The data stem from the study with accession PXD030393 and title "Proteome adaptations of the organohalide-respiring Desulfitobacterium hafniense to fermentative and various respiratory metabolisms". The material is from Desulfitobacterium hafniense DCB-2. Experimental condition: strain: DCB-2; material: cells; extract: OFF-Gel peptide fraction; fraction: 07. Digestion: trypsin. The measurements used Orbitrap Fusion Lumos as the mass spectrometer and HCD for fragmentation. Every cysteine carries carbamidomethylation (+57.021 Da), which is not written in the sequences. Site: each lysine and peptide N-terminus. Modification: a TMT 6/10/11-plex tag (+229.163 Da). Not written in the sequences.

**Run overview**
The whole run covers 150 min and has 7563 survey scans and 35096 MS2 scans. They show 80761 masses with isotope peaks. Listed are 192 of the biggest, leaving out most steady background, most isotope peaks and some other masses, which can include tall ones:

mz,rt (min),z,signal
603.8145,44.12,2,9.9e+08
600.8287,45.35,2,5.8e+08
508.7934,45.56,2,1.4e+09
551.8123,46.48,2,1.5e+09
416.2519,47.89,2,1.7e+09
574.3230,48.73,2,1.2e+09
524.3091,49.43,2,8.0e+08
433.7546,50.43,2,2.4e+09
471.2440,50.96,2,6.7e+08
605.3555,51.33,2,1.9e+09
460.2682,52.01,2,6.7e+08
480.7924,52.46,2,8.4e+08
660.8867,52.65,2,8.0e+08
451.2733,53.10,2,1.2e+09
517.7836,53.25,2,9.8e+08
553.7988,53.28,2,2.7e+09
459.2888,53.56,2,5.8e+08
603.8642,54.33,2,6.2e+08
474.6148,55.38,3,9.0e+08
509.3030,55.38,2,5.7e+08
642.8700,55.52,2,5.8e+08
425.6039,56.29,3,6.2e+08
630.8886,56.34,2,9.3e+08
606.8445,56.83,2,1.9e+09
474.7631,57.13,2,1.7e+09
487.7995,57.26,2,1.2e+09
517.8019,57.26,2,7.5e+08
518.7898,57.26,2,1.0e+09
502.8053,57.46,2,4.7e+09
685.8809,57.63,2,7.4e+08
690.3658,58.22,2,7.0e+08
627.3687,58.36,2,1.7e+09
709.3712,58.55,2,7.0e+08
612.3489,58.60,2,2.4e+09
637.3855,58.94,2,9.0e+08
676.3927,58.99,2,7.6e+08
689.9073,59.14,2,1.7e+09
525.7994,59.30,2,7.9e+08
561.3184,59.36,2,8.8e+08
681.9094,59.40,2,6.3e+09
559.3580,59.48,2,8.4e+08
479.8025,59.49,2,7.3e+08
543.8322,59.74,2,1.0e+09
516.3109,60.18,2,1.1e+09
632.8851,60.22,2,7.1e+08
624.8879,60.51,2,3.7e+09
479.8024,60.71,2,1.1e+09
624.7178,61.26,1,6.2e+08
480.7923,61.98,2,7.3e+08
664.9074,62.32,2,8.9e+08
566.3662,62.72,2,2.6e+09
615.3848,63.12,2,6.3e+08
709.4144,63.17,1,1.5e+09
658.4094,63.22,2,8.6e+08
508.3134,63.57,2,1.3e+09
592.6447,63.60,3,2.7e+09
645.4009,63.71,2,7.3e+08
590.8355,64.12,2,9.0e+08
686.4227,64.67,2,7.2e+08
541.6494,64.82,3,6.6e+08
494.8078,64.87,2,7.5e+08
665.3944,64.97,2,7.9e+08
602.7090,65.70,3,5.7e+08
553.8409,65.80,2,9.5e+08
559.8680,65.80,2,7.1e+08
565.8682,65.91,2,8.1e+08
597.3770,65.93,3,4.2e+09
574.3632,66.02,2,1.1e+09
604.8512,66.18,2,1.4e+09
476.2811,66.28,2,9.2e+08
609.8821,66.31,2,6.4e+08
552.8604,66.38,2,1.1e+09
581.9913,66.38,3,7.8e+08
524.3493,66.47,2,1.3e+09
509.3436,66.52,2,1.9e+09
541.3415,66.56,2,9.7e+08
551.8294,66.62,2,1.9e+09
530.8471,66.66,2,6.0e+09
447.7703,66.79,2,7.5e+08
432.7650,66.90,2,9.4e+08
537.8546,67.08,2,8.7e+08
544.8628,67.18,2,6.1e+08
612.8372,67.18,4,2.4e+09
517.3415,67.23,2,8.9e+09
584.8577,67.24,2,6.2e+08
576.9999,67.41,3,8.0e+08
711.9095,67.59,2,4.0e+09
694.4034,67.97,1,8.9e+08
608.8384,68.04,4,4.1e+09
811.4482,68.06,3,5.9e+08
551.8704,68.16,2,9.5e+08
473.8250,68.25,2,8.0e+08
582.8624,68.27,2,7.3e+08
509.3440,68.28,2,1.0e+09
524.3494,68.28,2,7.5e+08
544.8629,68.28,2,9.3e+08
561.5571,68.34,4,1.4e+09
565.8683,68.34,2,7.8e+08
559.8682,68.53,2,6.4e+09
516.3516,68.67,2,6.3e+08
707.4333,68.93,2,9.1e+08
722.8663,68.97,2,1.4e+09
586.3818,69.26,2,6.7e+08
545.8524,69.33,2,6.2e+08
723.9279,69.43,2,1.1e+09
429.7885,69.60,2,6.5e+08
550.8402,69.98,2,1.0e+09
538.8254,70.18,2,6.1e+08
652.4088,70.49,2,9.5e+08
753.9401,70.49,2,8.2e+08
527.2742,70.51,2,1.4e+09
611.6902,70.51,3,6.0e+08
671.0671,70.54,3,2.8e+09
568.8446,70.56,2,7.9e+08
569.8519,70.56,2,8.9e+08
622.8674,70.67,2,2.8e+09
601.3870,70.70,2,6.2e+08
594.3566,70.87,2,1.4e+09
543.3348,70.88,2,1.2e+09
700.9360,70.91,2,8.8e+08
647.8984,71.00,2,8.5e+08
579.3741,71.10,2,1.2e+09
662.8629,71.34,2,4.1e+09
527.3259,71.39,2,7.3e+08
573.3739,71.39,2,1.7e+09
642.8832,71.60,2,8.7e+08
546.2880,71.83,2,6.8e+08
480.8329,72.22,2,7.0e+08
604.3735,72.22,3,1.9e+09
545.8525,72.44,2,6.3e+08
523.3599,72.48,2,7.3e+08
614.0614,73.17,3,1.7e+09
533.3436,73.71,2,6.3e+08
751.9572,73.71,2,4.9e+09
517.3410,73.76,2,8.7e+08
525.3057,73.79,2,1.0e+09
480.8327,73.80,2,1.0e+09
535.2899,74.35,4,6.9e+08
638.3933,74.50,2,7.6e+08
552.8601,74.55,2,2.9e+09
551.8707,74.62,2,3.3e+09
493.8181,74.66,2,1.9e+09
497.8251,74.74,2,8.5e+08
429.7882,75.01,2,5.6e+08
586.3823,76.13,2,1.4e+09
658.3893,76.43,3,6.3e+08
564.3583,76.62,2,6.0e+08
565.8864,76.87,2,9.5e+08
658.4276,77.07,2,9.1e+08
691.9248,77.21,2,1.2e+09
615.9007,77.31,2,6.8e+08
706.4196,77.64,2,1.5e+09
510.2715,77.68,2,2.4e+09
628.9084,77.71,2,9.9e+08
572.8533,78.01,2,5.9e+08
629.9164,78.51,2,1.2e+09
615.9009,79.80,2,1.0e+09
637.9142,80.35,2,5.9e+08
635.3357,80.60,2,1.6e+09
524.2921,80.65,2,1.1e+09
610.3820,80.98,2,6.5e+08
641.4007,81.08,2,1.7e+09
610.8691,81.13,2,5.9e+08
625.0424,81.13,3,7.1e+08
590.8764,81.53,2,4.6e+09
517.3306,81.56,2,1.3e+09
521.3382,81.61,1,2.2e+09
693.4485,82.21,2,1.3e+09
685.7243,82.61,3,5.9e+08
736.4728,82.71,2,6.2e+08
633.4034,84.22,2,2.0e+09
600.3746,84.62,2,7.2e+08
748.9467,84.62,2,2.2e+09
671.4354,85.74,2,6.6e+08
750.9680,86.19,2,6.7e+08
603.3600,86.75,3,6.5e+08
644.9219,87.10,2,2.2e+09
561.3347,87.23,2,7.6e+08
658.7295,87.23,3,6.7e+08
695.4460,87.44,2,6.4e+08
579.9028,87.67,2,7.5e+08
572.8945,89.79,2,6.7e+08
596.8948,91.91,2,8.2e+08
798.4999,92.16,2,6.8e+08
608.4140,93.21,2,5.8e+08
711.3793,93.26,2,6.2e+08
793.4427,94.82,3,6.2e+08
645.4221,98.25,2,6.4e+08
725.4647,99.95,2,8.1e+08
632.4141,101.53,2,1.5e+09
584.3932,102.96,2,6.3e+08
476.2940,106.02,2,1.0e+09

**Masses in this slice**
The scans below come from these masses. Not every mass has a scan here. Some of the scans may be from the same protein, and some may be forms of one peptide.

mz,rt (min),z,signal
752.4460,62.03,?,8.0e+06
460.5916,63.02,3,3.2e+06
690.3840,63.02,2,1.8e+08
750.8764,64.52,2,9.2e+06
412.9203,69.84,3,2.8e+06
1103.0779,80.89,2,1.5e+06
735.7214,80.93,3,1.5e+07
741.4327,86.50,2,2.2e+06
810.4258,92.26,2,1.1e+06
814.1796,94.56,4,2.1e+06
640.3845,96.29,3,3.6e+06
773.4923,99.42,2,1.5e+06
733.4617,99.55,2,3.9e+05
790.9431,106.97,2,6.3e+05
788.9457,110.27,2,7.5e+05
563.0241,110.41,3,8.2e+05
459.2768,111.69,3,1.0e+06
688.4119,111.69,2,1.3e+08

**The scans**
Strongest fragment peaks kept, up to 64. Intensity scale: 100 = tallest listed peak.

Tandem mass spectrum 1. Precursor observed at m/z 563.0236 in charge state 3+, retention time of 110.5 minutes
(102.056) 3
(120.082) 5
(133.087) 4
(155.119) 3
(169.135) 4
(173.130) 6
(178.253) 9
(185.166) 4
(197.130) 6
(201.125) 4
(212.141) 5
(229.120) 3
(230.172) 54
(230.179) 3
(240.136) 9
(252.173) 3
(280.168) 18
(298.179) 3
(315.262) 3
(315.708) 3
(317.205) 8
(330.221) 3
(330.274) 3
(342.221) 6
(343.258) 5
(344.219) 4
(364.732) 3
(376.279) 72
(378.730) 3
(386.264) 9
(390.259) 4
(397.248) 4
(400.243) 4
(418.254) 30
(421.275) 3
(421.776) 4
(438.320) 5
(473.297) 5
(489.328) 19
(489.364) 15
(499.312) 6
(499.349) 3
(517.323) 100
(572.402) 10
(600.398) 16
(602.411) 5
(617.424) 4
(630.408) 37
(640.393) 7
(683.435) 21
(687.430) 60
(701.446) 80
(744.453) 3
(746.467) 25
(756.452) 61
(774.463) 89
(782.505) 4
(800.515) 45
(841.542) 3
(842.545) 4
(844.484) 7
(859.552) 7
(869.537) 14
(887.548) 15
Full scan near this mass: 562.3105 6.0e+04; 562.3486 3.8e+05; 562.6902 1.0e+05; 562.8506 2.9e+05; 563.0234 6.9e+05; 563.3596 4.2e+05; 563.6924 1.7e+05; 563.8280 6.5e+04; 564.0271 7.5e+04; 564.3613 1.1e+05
Ion assignments: 102.056 [immonium E], 169.135 [T(-18.01)I-28 internal], 173.130 [TV-28 internal], 197.130 [T(-18.01)I internal], 201.125 [TV internal], 229.120 [VE internal], 230.172 [whole tag], 317.205 [b_1], 342.221 [y_4-18^2], 376.279 [y_1], 390.259 [a_2], 400.243 [b_2-18], 418.254 [b_2], 489.328 [a_3], 489.364 [y_2], 499.312 [b_3-18], 517.323 [b_3], 572.402 [y_3], 602.411 [a_4], 630.408 [b_4], 683.435 [y_4-18], 687.430 [b_5], 701.446 [y_4], 746.467 [a_6], 756.452 [b_6-18], 774.463 [b_6], 782.505 [y_5-18], 800.515 [y_5], 859.552 [a_7], 869.537 [b_7-18], 887.548 [b_7]
Ranked matches:
* STVIGSIVET(-18.01)IK (confidence 85%)

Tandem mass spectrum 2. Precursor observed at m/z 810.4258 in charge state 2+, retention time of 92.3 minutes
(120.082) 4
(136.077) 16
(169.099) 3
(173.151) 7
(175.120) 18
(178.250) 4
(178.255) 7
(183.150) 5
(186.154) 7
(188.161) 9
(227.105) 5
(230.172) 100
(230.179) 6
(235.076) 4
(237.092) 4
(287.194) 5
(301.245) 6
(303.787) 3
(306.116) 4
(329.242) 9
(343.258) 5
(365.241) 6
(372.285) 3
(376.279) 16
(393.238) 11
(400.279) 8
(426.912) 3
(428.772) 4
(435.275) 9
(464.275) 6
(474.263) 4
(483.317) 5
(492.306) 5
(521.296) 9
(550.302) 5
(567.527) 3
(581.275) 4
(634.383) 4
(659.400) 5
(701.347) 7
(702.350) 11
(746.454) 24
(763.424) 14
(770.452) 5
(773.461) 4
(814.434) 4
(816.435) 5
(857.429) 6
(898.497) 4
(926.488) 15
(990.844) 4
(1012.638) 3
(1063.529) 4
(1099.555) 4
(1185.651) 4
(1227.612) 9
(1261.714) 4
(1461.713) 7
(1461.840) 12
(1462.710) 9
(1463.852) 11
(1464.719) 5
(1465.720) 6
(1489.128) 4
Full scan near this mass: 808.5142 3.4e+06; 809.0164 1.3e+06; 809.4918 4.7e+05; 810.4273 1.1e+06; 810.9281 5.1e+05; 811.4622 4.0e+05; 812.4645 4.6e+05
Ion assignments: 136.077 [immonium Y], 175.120 [y_1], 230.172 [whole tag], 306.116 [AAM(+31.99) internal], 365.241 [a_1], 393.238 [b_1], 464.275 [b_2], 521.296 [b_3], 581.275 [y_5], 634.383 [b_4], 763.424 [b_5], 857.429 [y_7], 898.497 [a_6], 926.488 [b_6], 1099.555 [y_9], 1227.612 [y_11]
Ranked matches:
* YAGIEYIAAM(+31.99)TR (confidence 85%)

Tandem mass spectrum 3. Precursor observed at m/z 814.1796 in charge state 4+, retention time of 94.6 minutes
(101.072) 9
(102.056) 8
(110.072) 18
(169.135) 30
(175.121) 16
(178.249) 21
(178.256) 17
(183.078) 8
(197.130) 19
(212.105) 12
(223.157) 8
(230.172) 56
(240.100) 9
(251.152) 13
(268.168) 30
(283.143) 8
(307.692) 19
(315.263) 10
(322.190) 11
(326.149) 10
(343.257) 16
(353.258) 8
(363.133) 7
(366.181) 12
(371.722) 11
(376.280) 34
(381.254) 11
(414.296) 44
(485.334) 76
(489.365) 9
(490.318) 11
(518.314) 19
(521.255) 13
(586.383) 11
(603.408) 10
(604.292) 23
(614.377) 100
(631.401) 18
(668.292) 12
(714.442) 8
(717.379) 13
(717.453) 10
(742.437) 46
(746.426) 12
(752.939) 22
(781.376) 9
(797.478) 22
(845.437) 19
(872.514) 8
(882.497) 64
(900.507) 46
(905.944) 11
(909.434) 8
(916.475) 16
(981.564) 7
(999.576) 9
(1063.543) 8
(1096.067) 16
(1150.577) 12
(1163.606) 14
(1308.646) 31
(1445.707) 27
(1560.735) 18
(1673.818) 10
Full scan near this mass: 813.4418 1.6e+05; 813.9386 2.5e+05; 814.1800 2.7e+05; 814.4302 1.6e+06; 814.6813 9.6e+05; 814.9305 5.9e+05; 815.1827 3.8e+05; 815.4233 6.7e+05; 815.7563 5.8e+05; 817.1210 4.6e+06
Ion assignments: 101.072 [immonium Q], 102.056 [immonium E], 110.072 [immonium H], 175.121 [y_1], 230.172 [whole tag], 268.168 [PVA internal], 315.263 [a_1], 322.190 [ALH internal], 343.257 [b_1], 366.181 [HLD internal], 381.254 [PVAL internal], 414.296 [b_2], 485.334 [b_3], 518.314 [PVALH internal], 521.255 [y_4], 586.383 [a_4], 604.292 [y_5-64], 614.377 [b_4], 631.401 [PVALHL internal], 668.292 [y_5], 714.442 [a_5], 717.379 [y_6-64], 742.437 [b_5], 781.376 [y_6], 845.437 [y_7-64], 872.514 [a_7], 882.497 [b_7-18], 900.507 [b_7], 909.434 [y_7], 916.475 [y_8-64], 981.564 [b_8-18], 999.576 [b_8], 1063.543 [y_9-64], 1150.577 [y_10-64], 1308.646 [y_12-64], 1445.707 [y_13-64], 1560.735 [y_14-64], 1673.818 [y_15-64]
Ranked matches:
* LAAEQASVPVALHLDHGTSFAQIM(+15.99)SCVR (confidence 90%)

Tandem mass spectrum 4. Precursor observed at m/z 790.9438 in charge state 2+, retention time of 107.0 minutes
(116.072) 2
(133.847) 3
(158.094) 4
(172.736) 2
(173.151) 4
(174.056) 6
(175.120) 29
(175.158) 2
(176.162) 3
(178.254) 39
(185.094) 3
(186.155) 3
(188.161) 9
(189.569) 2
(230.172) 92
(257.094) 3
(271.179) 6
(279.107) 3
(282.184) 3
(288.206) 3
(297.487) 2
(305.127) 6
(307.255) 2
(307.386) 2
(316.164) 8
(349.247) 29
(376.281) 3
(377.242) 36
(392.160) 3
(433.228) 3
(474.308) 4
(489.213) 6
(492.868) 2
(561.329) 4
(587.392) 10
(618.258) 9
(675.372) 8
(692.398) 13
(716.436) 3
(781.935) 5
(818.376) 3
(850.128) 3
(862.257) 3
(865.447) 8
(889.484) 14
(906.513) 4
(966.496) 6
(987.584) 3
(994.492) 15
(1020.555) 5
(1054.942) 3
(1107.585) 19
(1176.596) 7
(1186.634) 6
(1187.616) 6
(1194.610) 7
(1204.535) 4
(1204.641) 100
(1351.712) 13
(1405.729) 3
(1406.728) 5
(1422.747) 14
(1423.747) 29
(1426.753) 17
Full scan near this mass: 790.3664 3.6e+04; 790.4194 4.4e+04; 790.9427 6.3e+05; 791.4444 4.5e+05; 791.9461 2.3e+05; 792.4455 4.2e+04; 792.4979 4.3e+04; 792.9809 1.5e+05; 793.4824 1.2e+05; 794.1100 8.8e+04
Ion assignments: 158.094 [y_1-17], 175.120 [y_1], 185.094 [PS internal], 230.172 [whole tag], 271.179 [y_2-17], 288.206 [y_2], 305.127 [NW(+3.99) internal], 349.247 [a_1], 377.242 [b_1], 392.160 [SNW(+3.99) internal], 474.308 [y_4], 489.213 [PSNW(+3.99) internal], 561.329 [b_3], 587.392 [y_5], 618.258 [PSNW(+3.99)E internal], 675.372 [b_4], 716.436 [y_6], 781.935 [precursor-18^2], 865.447 [b_5], 889.484 [y_7-17], 906.513 [y_7], 966.496 [a_6], 994.492 [b_6], 1020.555 [y_8], 1107.585 [b_7], 1176.596 [b_8-18], 1186.634 [y_10-18], 1187.616 [y_10-17], 1194.610 [b_8], 1204.641 [y_10]
Ranked matches:
* FPSNW(+3.99)ELSVLR (confidence 90%)

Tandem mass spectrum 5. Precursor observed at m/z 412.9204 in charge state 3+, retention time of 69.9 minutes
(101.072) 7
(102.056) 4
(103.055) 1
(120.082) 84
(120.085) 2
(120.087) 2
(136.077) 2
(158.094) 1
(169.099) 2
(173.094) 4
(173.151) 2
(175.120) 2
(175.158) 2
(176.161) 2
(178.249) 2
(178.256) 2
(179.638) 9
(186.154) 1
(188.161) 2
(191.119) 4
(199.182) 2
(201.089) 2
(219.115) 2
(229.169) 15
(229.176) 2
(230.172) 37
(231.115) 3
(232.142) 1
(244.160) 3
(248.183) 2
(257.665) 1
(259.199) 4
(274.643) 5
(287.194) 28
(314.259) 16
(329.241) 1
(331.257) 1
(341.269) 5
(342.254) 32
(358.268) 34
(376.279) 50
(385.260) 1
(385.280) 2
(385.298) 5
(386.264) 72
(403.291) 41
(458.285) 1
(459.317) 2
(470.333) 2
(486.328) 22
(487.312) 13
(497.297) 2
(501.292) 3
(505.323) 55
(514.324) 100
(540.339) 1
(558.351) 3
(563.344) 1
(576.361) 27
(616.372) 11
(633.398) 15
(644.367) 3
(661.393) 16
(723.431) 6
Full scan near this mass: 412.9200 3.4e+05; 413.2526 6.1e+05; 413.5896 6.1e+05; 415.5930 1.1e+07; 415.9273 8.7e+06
Ion assignments: 101.072 [immonium Q], 102.056 [immonium E], 120.082 [immonium F], 173.094 [AE-28 internal], 191.119 [FA-28 internal], 201.089 [AE internal], 219.115 [FA internal], 230.172 [whole tag], 244.160 [y_2-18^2], 259.199 [a_1], 287.194 [b_1], 358.268 [a_2], 376.279 [y_1], 386.264 [b_2], 486.328 [a_3], 487.312 [y_2-18], 497.297 [b_3-17], 505.323 [y_2], 514.324 [b_3], 558.351 [y_3-18], 576.361 [y_3], 633.398 [a_4], 644.367 [b_4-17], 661.393 [b_4], 723.431 [y_4]
Ranked matches:
* GVQFAEK (confidence 99%)

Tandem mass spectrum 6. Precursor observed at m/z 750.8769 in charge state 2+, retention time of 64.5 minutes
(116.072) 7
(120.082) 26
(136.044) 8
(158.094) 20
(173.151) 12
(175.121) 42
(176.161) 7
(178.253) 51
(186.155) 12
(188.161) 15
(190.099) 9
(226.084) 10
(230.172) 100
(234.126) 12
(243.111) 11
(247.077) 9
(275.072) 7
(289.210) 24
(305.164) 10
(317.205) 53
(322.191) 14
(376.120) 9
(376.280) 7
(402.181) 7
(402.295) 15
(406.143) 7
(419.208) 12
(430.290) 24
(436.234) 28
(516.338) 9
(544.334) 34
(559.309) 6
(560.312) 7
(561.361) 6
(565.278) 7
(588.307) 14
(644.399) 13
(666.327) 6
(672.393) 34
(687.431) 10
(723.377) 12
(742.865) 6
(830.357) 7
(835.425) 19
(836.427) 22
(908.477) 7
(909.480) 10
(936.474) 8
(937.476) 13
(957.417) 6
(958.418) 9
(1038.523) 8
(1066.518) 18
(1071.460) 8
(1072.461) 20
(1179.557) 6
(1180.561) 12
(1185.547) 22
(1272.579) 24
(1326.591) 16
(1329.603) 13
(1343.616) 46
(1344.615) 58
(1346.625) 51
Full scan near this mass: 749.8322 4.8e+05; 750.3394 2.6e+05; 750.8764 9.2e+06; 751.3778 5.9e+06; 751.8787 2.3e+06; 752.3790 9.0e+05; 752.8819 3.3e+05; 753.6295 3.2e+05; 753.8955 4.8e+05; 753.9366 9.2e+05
Ion assignments: 120.082 [immonium F], 158.094 [y_1-17], 175.121 [y_1], 230.172 [whole tag], 289.210 [a_1], 305.164 [y_2-17], 317.205 [b_1], 322.191 [y_2], 402.295 [a_2], 406.143 [NQM(+31.99) internal], 419.208 [y_3-17], 430.290 [b_2], 436.234 [y_3], 516.338 [a_3], 544.334 [b_3], 565.278 [y_4], 644.399 [a_4], 666.327 [y_5], 672.393 [b_4], 835.425 [b_5], 908.477 [a_6], 936.474 [b_6], 957.417 [y_7], 1071.460 [y_8], 1179.557 [b_8]
Ranked matches:
* SLNQM(+31.99)TENFR (confidence 90%)

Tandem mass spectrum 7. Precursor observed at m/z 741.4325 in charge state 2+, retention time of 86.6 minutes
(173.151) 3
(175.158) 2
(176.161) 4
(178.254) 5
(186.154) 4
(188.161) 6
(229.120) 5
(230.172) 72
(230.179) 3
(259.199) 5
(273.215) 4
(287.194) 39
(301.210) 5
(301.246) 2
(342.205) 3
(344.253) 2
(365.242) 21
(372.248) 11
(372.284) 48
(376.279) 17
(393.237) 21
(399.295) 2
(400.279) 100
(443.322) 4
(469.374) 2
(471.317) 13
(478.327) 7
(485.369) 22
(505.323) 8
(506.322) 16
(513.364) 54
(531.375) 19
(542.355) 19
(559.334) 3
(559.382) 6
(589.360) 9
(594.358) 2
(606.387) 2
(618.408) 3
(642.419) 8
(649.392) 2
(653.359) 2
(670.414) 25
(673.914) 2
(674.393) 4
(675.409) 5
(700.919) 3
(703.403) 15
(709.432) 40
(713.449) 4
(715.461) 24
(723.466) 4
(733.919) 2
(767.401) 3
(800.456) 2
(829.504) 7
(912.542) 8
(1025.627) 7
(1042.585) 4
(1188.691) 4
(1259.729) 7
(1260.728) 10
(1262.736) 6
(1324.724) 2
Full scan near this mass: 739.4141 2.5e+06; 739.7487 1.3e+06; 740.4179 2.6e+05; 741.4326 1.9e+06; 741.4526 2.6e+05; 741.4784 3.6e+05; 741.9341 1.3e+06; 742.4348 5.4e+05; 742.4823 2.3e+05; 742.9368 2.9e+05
Ion assignments: 230.172 [whole tag], 365.242 [a_1], 376.279 [y_1], 393.237 [b_1], 478.327 [a_2], 505.323 [y_2], 506.322 [b_2], 589.360 [b_3-64], 618.408 [y_3], 653.359 [b_3], 703.403 [b_4-64], 709.432 [precursor-64^2], 715.461 [y_4], 767.401 [b_4], 800.456 [b_5-64], 829.504 [y_5], 912.542 [y_6-64], 1025.627 [y_7-64], 1042.585 [b_7-64]
Ranked matches:
* YLM(+15.99)NPLEK (confidence 99%)

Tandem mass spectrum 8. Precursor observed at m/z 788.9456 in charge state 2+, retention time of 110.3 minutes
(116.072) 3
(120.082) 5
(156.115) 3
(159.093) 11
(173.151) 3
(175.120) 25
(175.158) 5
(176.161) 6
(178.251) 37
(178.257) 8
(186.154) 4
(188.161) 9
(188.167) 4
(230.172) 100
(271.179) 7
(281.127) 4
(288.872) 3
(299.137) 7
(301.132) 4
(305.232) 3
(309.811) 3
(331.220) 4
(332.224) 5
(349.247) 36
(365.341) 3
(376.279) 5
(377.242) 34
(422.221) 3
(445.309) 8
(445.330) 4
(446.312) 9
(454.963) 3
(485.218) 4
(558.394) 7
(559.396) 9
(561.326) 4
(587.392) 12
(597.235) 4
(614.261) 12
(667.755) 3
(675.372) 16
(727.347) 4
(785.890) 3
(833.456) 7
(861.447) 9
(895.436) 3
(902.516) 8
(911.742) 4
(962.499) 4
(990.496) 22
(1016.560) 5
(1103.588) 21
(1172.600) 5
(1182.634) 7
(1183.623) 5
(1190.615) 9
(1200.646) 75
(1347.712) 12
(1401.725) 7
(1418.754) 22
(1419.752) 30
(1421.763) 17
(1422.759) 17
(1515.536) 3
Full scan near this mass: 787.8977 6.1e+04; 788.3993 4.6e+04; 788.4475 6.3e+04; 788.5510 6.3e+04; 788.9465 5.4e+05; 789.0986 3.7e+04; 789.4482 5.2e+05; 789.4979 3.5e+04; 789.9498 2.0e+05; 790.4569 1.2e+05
Compared with scan 4, this peptide measures about 4.00 Da lighter. The peaks in common include scan 4's b_1, b_3, b_4, y_1 and y_5. Moved by the same mass: that scan's b_5 to 861.447, b_6 to 990.496, b_7 to 1103.588, b_8 to 1190.615, y_7 to 902.516.
Ion assignments: 120.082 [immonium F], 159.093 [immonium W], 175.120 [y_1], 230.172 [whole tag], 271.179 [y_2-17], 281.127 [PSN-18 internal], 299.137 [PSN internal], 301.132 [NW internal], 349.247 [a_1], 377.242 [b_1], 485.218 [PSNW internal], 561.326 [b_3], 587.392 [y_5], 614.261 [PSNWE internal], 675.372 [b_4], 727.347 [PSNWEL internal], 833.456 [a_5], 861.447 [b_5], 902.516 [y_7], 962.499 [a_6], 990.496 [b_6], 1016.560 [y_8], 1103.588 [b_7], 1172.600 [b_8-18], 1182.634 [y_10-18], 1183.623 [y_10-17], 1190.615 [b_8], 1200.646 [y_10]
Ranked matches:
* FPSNWELSVLR (confidence 99%)

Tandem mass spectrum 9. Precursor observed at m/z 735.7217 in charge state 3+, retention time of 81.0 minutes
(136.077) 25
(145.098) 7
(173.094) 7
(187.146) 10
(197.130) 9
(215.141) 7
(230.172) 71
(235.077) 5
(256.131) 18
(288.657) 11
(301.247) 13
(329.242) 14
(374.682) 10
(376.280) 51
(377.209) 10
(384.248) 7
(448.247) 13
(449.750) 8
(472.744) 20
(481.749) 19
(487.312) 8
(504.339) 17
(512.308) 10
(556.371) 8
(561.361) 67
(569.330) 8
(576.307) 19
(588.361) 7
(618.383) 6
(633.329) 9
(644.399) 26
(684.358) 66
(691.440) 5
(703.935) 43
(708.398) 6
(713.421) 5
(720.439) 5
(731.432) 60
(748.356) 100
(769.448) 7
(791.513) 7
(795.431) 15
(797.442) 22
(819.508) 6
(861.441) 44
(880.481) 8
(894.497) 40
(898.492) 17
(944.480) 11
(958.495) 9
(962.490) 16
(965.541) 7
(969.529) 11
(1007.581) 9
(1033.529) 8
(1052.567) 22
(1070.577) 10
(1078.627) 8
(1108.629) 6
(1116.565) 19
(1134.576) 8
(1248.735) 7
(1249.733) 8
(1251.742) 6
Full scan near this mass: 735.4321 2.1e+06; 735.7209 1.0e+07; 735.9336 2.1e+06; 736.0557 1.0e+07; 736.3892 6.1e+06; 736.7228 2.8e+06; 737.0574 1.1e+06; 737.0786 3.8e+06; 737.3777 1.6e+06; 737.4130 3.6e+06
Ion assignments: 136.077 [immonium Y], 230.172 [whole tag], 376.280 [y_1], 377.209 [b_1], 384.248 [b_2-64], 448.247 [b_2], 487.312 [y_2-17], 504.339 [y_2], 512.308 [b_3-64], 561.361 [y_3], 569.330 [b_4-64], 576.307 [b_3], 633.329 [b_4], 644.399 [y_4-64], 684.358 [b_5-64], 708.398 [y_4], 731.432 [y_5-64], 748.356 [b_5], 795.431 [y_5], 797.442 [b_6-64], 861.441 [b_6], 894.497 [y_6-64], 898.492 [b_7-64], 944.480 [b_7-18], 958.495 [y_6], 962.490 [b_7], 969.529 [b_8-64], 1007.581 [y_7-64], 1033.529 [b_8], 1070.577 [b_9-64], 1108.629 [y_8-64], 1116.565 [b_9-18], 1134.576 [b_9]
Ranked matches:
* M(+15.99)AQGDLTATLYSM(+15.99)GQK (confidence 99%)

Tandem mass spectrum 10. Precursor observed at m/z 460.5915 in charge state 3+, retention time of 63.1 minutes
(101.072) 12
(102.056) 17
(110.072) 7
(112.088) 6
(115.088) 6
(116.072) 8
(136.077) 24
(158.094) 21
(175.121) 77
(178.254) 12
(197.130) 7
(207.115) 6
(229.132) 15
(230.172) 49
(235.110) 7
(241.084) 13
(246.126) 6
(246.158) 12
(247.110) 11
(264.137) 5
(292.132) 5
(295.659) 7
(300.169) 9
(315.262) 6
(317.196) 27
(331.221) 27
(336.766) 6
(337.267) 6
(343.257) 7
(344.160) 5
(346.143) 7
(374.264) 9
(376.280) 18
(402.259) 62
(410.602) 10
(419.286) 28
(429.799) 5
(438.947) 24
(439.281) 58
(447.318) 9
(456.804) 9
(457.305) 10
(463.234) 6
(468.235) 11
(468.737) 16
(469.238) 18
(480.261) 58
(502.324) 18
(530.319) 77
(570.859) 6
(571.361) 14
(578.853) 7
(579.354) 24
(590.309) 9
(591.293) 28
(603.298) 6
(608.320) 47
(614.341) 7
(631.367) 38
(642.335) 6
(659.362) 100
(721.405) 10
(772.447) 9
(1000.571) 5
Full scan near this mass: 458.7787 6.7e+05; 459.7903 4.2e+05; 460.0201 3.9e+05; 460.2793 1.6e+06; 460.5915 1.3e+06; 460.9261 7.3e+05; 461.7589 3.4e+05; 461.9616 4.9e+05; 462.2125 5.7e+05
Ion assignments: 101.072 [immonium Q], 102.056 [immonium E], 112.088 [immonium R-17], 136.077 [immonium Y], 158.094 [y_1-17], 175.121 [y_1], 207.115 [YA-28 internal], 229.132 [y_2-17], 230.172 [whole tag], 235.110 [YA internal], 246.158 [y_2], 264.137 [QY-28 internal], 292.132 [QY internal], 300.169 [y_3-17], 317.196 [y_3], 331.221 [b_1], 374.264 [a_2], 402.259 [b_2], 463.234 [y_4-17], 480.261 [y_4], 502.324 [a_3], 530.319 [b_3], 591.293 [y_5-17], 608.320 [y_5], 631.367 [a_4], 642.335 [b_4-17], 659.362 [b_4], 721.405 [y_6], 772.447 [b_5]
Ranked matches:
* TAQELQYAAR (confidence 99%)

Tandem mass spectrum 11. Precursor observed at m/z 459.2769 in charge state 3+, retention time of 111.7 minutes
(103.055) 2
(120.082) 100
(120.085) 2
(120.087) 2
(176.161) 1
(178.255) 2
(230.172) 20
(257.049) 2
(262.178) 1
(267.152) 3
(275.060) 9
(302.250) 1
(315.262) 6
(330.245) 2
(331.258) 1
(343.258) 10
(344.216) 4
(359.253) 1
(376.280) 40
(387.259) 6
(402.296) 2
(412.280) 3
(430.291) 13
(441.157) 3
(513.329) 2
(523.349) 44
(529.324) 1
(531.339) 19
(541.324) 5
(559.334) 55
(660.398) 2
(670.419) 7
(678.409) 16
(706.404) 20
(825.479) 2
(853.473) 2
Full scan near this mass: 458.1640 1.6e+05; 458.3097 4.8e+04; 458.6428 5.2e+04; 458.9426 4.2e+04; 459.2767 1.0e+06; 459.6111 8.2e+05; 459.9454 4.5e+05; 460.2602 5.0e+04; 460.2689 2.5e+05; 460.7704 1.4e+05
Ion assignments: 120.082 [immonium F], 230.172 [whole tag], 262.178 [y_2^2], 315.262 [a_1], 343.258 [b_1], 359.253 [y_1-17], 376.280 [y_1], 402.296 [a_2], 412.280 [b_2-18], 430.291 [b_2], 523.349 [y_2], 531.339 [a_3], 541.324 [b_3-18], 559.334 [b_3], 670.419 [y_3], 678.409 [a_4], 706.404 [b_4], 825.479 [a_5], 853.473 [b_5]
Ranked matches:
* ISEFFFK (confidence 99%)

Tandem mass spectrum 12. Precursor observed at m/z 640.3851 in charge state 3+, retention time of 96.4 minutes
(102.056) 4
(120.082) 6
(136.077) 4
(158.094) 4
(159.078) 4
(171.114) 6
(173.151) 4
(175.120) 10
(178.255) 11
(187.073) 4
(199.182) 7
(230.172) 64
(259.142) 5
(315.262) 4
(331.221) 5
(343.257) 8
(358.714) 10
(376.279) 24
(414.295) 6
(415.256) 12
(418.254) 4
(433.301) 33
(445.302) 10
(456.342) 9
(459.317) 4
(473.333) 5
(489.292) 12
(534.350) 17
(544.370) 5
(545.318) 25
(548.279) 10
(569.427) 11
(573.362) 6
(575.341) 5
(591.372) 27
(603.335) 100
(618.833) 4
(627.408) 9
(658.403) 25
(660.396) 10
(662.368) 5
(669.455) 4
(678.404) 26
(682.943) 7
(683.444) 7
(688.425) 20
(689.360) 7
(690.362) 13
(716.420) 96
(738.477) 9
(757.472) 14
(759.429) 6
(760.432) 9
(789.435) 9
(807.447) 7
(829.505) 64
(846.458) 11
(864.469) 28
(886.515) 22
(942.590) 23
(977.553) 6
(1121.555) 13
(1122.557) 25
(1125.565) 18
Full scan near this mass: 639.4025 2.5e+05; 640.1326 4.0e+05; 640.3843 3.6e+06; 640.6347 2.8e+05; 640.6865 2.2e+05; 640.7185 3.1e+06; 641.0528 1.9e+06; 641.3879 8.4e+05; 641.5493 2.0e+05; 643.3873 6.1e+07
Ion assignments: 102.056 [immonium E], 159.078 [SA internal], 171.114 [LG internal], 187.073 [GE internal], 230.172 [whole tag], 331.221 [b_1], 376.279 [y_1], 418.254 [b_2], 433.301 [y_2], 489.292 [b_3], 534.350 [y_3], 573.362 [y_4-18], 575.341 [a_4], 591.372 [y_4], 603.335 [b_4], 660.396 [y_5-18], 678.404 [y_5], 688.425 [a_5], 716.420 [b_5], 789.435 [y_6-18], 807.447 [y_6], 829.505 [b_6], 846.458 [y_7-18], 864.469 [y_7], 942.590 [b_7], 977.553 [y_8]
Ranked matches:
* TSANILLLGESGTGK (confidence 99%)

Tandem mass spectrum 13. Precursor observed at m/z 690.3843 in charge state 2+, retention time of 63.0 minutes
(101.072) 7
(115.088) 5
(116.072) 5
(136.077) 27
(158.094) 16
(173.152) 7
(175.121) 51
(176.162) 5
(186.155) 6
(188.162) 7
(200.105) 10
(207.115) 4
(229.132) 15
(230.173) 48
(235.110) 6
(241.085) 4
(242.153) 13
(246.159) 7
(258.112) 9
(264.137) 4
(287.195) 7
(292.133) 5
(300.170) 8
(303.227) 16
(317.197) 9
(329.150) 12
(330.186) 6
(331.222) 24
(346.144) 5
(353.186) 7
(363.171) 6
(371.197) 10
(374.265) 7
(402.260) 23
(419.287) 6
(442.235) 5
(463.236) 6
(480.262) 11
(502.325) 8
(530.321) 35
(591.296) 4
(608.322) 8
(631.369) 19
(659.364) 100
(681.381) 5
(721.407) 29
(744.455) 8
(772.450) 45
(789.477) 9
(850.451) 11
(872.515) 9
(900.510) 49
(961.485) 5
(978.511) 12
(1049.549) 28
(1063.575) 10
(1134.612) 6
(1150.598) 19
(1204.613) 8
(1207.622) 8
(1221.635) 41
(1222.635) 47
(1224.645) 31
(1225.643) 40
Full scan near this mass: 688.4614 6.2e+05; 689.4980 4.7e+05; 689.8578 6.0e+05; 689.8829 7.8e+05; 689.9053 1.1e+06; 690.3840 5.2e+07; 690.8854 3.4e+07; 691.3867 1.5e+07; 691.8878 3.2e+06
Same neutral mass as scan 10, in a different charge state and at about the same time. Recurring here: scan 10's b_4, b_5, y_1, y_2, y_3, y_4, y_5 and y_6.
Ion assignments: 101.072 [immonium Q], 136.077 [immonium Y], 158.094 [y_1-17], 175.121 [y_1], 200.105 [AQ internal], 207.115 [YA-28 internal], 229.132 [y_2-17], 230.173 [whole tag], 235.110 [YA internal], 242.153 [LQ internal], 246.159 [y_2], 258.112 [QE internal], 264.137 [QY-28 internal], 292.133 [QY internal], 300.170 [y_3-17], 303.227 [a_1], 317.197 [y_3], 329.150 [AQE internal], 331.222 [b_1], 353.186 [QEL-18 internal], 363.171 [QYA internal], 371.197 [QEL internal], 374.265 [a_2], 402.260 [b_2], 442.235 [AQEL internal], 463.236 [y_4-17], 480.262 [y_4], 502.325 [a_3], 530.321 [b_3], 591.296 [y_5-17], 608.322 [y_5], 631.369 [a_4], 659.364 [b_4], 681.381 [precursor-18^2], 721.407 [y_6], 744.455 [a_5], 772.450 [b_5], 850.451 [y_7], 872.515 [a_6], 900.510 [b_6], 961.485 [y_8-17], 978.511 [y_8], 1049.549 [y_9], 1063.575 [b_7], 1134.612 [b_8]
Ranked matches:
* TAQELQYAAR (confidence 99%)

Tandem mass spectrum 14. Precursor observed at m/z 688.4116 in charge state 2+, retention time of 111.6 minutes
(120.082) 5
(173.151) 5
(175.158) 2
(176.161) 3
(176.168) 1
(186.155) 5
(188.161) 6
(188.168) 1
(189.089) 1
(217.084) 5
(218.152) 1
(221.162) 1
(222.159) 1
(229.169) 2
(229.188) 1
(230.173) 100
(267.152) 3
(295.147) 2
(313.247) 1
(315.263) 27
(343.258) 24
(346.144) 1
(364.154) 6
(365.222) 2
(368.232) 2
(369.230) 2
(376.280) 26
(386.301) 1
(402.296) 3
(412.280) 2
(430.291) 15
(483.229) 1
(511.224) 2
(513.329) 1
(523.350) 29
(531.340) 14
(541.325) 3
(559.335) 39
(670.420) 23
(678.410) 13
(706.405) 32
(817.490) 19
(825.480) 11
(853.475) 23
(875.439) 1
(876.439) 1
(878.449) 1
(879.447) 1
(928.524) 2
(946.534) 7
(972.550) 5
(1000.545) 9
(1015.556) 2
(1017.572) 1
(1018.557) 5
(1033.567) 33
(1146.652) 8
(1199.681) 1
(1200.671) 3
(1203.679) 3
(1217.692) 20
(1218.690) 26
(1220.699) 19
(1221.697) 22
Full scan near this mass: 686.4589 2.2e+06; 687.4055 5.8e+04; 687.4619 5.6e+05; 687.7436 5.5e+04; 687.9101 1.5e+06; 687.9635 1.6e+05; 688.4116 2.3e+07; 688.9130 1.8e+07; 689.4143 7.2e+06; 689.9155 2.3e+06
The same neutral mass as scan 11, in a different charge state and at about the same time. Shared peaks include that scan's b_1, b_2, b_3, b_4, b_5, y_1, y_2 and y_3.
Ion assignments: 120.082 [immonium F], 189.089 [SE-28 internal], 217.084 [SE internal], 230.173 [whole tag], 267.152 [FF-28 internal], 295.147 [FF internal], 315.263 [a_1], 343.258 [b_1], 346.144 [SEF-18 internal], 364.154 [SEF internal], 376.280 [y_1], 402.296 [a_2], 412.280 [b_2-18], 430.291 [b_2], 511.224 [SEFF internal], 523.350 [y_2], 531.340 [a_3], 541.325 [b_3-18], 559.335 [b_3], 670.420 [y_3], 678.410 [a_4], 706.405 [b_4], 817.490 [y_4], 825.480 [a_5], 853.475 [b_5], 928.524 [y_5-18], 946.534 [y_5], 972.550 [a_6], 1000.545 [b_6], 1015.556 [y_6-18], 1033.567 [y_6]
Ranked matches:
* ISEFFFK (confidence 99%)

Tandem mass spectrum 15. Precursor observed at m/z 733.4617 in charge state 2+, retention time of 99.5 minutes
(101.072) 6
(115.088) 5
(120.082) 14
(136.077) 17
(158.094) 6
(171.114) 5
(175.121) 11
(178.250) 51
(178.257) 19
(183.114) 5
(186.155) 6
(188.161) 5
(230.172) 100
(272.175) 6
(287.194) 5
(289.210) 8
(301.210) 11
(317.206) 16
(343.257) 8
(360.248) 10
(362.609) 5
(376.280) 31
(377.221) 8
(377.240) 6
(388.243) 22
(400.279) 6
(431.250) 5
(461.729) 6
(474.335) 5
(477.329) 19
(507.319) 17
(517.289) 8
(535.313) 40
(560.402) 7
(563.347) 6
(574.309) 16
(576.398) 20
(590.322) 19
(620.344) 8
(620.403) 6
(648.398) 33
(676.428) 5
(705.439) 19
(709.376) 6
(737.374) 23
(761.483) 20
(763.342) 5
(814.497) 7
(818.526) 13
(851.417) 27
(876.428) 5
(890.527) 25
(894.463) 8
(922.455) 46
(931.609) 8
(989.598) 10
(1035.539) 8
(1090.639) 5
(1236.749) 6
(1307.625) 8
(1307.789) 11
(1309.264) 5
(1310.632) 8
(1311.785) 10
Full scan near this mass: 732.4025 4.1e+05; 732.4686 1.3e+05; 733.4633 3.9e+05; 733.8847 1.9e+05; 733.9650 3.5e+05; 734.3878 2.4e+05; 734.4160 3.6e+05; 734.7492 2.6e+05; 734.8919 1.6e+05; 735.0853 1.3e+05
Ion assignments: 120.082 [immonium F], 230.172 [whole tag], 289.210 [a_1], 317.206 [b_1], 360.248 [a_2], 376.280 [y_1], 388.243 [b_2], 477.329 [y_2], 507.319 [a_3], 535.313 [b_3], 576.398 [y_3], 620.403 [a_4], 648.398 [b_4], 705.439 [y_4], 761.483 [b_5], 818.526 [y_5], 890.527 [b_6], 931.609 [y_6], 989.598 [b_7], 1090.639 [b_8]
Ranked matches:
* SAFLIEVTK (confidence 99%)

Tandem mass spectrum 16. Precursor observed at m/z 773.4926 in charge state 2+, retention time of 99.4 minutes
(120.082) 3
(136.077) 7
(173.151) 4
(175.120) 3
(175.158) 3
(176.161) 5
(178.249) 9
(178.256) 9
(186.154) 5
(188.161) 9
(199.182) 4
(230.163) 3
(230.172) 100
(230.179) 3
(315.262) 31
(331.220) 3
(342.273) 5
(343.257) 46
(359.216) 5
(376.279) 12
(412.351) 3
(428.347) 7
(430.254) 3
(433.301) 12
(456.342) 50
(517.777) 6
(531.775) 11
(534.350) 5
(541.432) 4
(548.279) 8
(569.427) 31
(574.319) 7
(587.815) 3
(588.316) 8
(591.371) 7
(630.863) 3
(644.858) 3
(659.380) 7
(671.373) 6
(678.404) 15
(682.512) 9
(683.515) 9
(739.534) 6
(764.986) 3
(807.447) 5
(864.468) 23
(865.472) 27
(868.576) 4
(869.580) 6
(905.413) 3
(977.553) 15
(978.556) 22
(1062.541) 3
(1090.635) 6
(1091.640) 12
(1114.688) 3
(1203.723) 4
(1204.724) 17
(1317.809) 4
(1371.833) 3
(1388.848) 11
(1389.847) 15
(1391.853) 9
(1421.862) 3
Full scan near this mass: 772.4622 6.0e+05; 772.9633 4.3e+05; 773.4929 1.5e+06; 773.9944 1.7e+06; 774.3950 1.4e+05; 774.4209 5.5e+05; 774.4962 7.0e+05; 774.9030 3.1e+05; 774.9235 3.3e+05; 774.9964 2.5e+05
Against scan 12, this peptide measures about 373.16 Da lighter. Recurring here: scan 12's y_1, y_2, y_3, y_4, y_5, y_6, y_7 and y_8. Moved by the same mass: that scan's b_5 to 343.257 (b_1 here), b_6 to 456.342 (b_2 here), b_7 to 569.427 (b_3 here).
Ion assignments: 230.172 [whole tag], 315.262 [a_1], 343.257 [b_1], 376.279 [y_1], 428.347 [a_2], 433.301 [y_2], 456.342 [b_2], 534.350 [y_3], 541.432 [a_3], 569.427 [b_3], 591.371 [y_4], 678.404 [y_5], 682.512 [b_4], 739.534 [b_5], 807.447 [y_6], 864.468 [y_7], 868.576 [b_6], 977.553 [y_8], 1090.635 [y_9], 1203.723 [y_10]
Ranked matches:
* ILLLGESGTGK (confidence 80%)
* ILILGESGTGK (confidence 5%)
* ILLIGESGTGK (confidence 5%)
* LLLLGESGTGK (confidence 5%)

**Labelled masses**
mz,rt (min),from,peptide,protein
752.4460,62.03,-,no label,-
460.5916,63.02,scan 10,TAQELQYAAR,Methyl-accepting chemotaxis sensory transducer (B8FVG5)
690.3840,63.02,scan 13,TAQELQYAAR,Methyl-accepting chemotaxis sensory transducer (B8FVG5)
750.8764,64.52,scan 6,SLNQM(+31.99)TENFR,Methyl-accepting chemotaxis sensory transducer (B8FVG5)
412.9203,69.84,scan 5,GVQFAEK,Methyl-accepting chemotaxis sensory transducer (B8FVG5)
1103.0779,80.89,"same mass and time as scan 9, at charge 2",M(+15.99)AQGDLTATLYSM(+15.99)GQK,Methyl-accepting chemotaxis sensory transducer (B8FVG5)
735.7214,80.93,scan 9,M(+15.99)AQGDLTATLYSM(+15.99)GQK,Methyl-accepting chemotaxis sensory transducer (B8FVG5)
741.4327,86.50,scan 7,YLM(+15.99)NPLEK,"Sigma54 specific transcriptional regulator, Fis family (B8FQQ1)"
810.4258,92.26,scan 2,YAGIEYIAAM(+31.99)TR,"Fructose-1,6-bisphosphate aldolase, class II (B8FZ82)"
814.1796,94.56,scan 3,LAAEQASVPVALHLDHGTSFAQIM(+15.99)SCVR,"Fructose-1,6-bisphosphate aldolase, class II (B8FZ82)"
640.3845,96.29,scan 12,TSANILLLGESGTGK,"Sigma54 specific transcriptional regulator, Fis family (B8FQQ1)"
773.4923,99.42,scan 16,ILLLGESGTGK (I or L uncertain),"Sigma54 specific transcriptional regulator, Fis family (B8FQQ1)"
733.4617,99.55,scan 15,SAFLIEVTK,"Sigma54 specific transcriptional regulator, Fis family (B8FQQ1)"
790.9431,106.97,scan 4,FPSNW(+3.99)ELSVLR,OmpA/MotB domain protein (B8FTW5)
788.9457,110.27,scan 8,FPSNWELSVLR,OmpA/MotB domain protein (B8FTW5)
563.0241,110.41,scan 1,STVIGSIVET(-18.01)IK,Methyl-accepting chemotaxis sensory transducer (B8FVG5)
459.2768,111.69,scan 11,ISEFFFK,Methyl-accepting chemotaxis sensory transducer (B8FVG5)
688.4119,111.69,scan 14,ISEFFFK,Methyl-accepting chemotaxis sensory transducer (B8FVG5)

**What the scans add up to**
- Scans 1, 5, 6, 9, 10, 11, 13 and 14: 6 peptides of Methyl-accepting chemotaxis sensory transducer (Dhaf_4362, B8FVG5). These scans cover residues 8-14, 95-117, 126-135, 257-268 and 431-440 of its 445 residues.
- Scans 2 and 3: 2 peptides of Fructose-1,6-bisphosphate aldolase, class II (Dhaf_4839, B8FZ82). These scans cover residues 56-95 of its 284 residues.
- Scans 7, 12, 15 and 16: 4 peptides of Sigma54 specific transcriptional regulator, Fis family (Dhaf_1900, B8FQQ1). These scans cover residues 89-97, 132-139 and 420-434 of its 717 residues.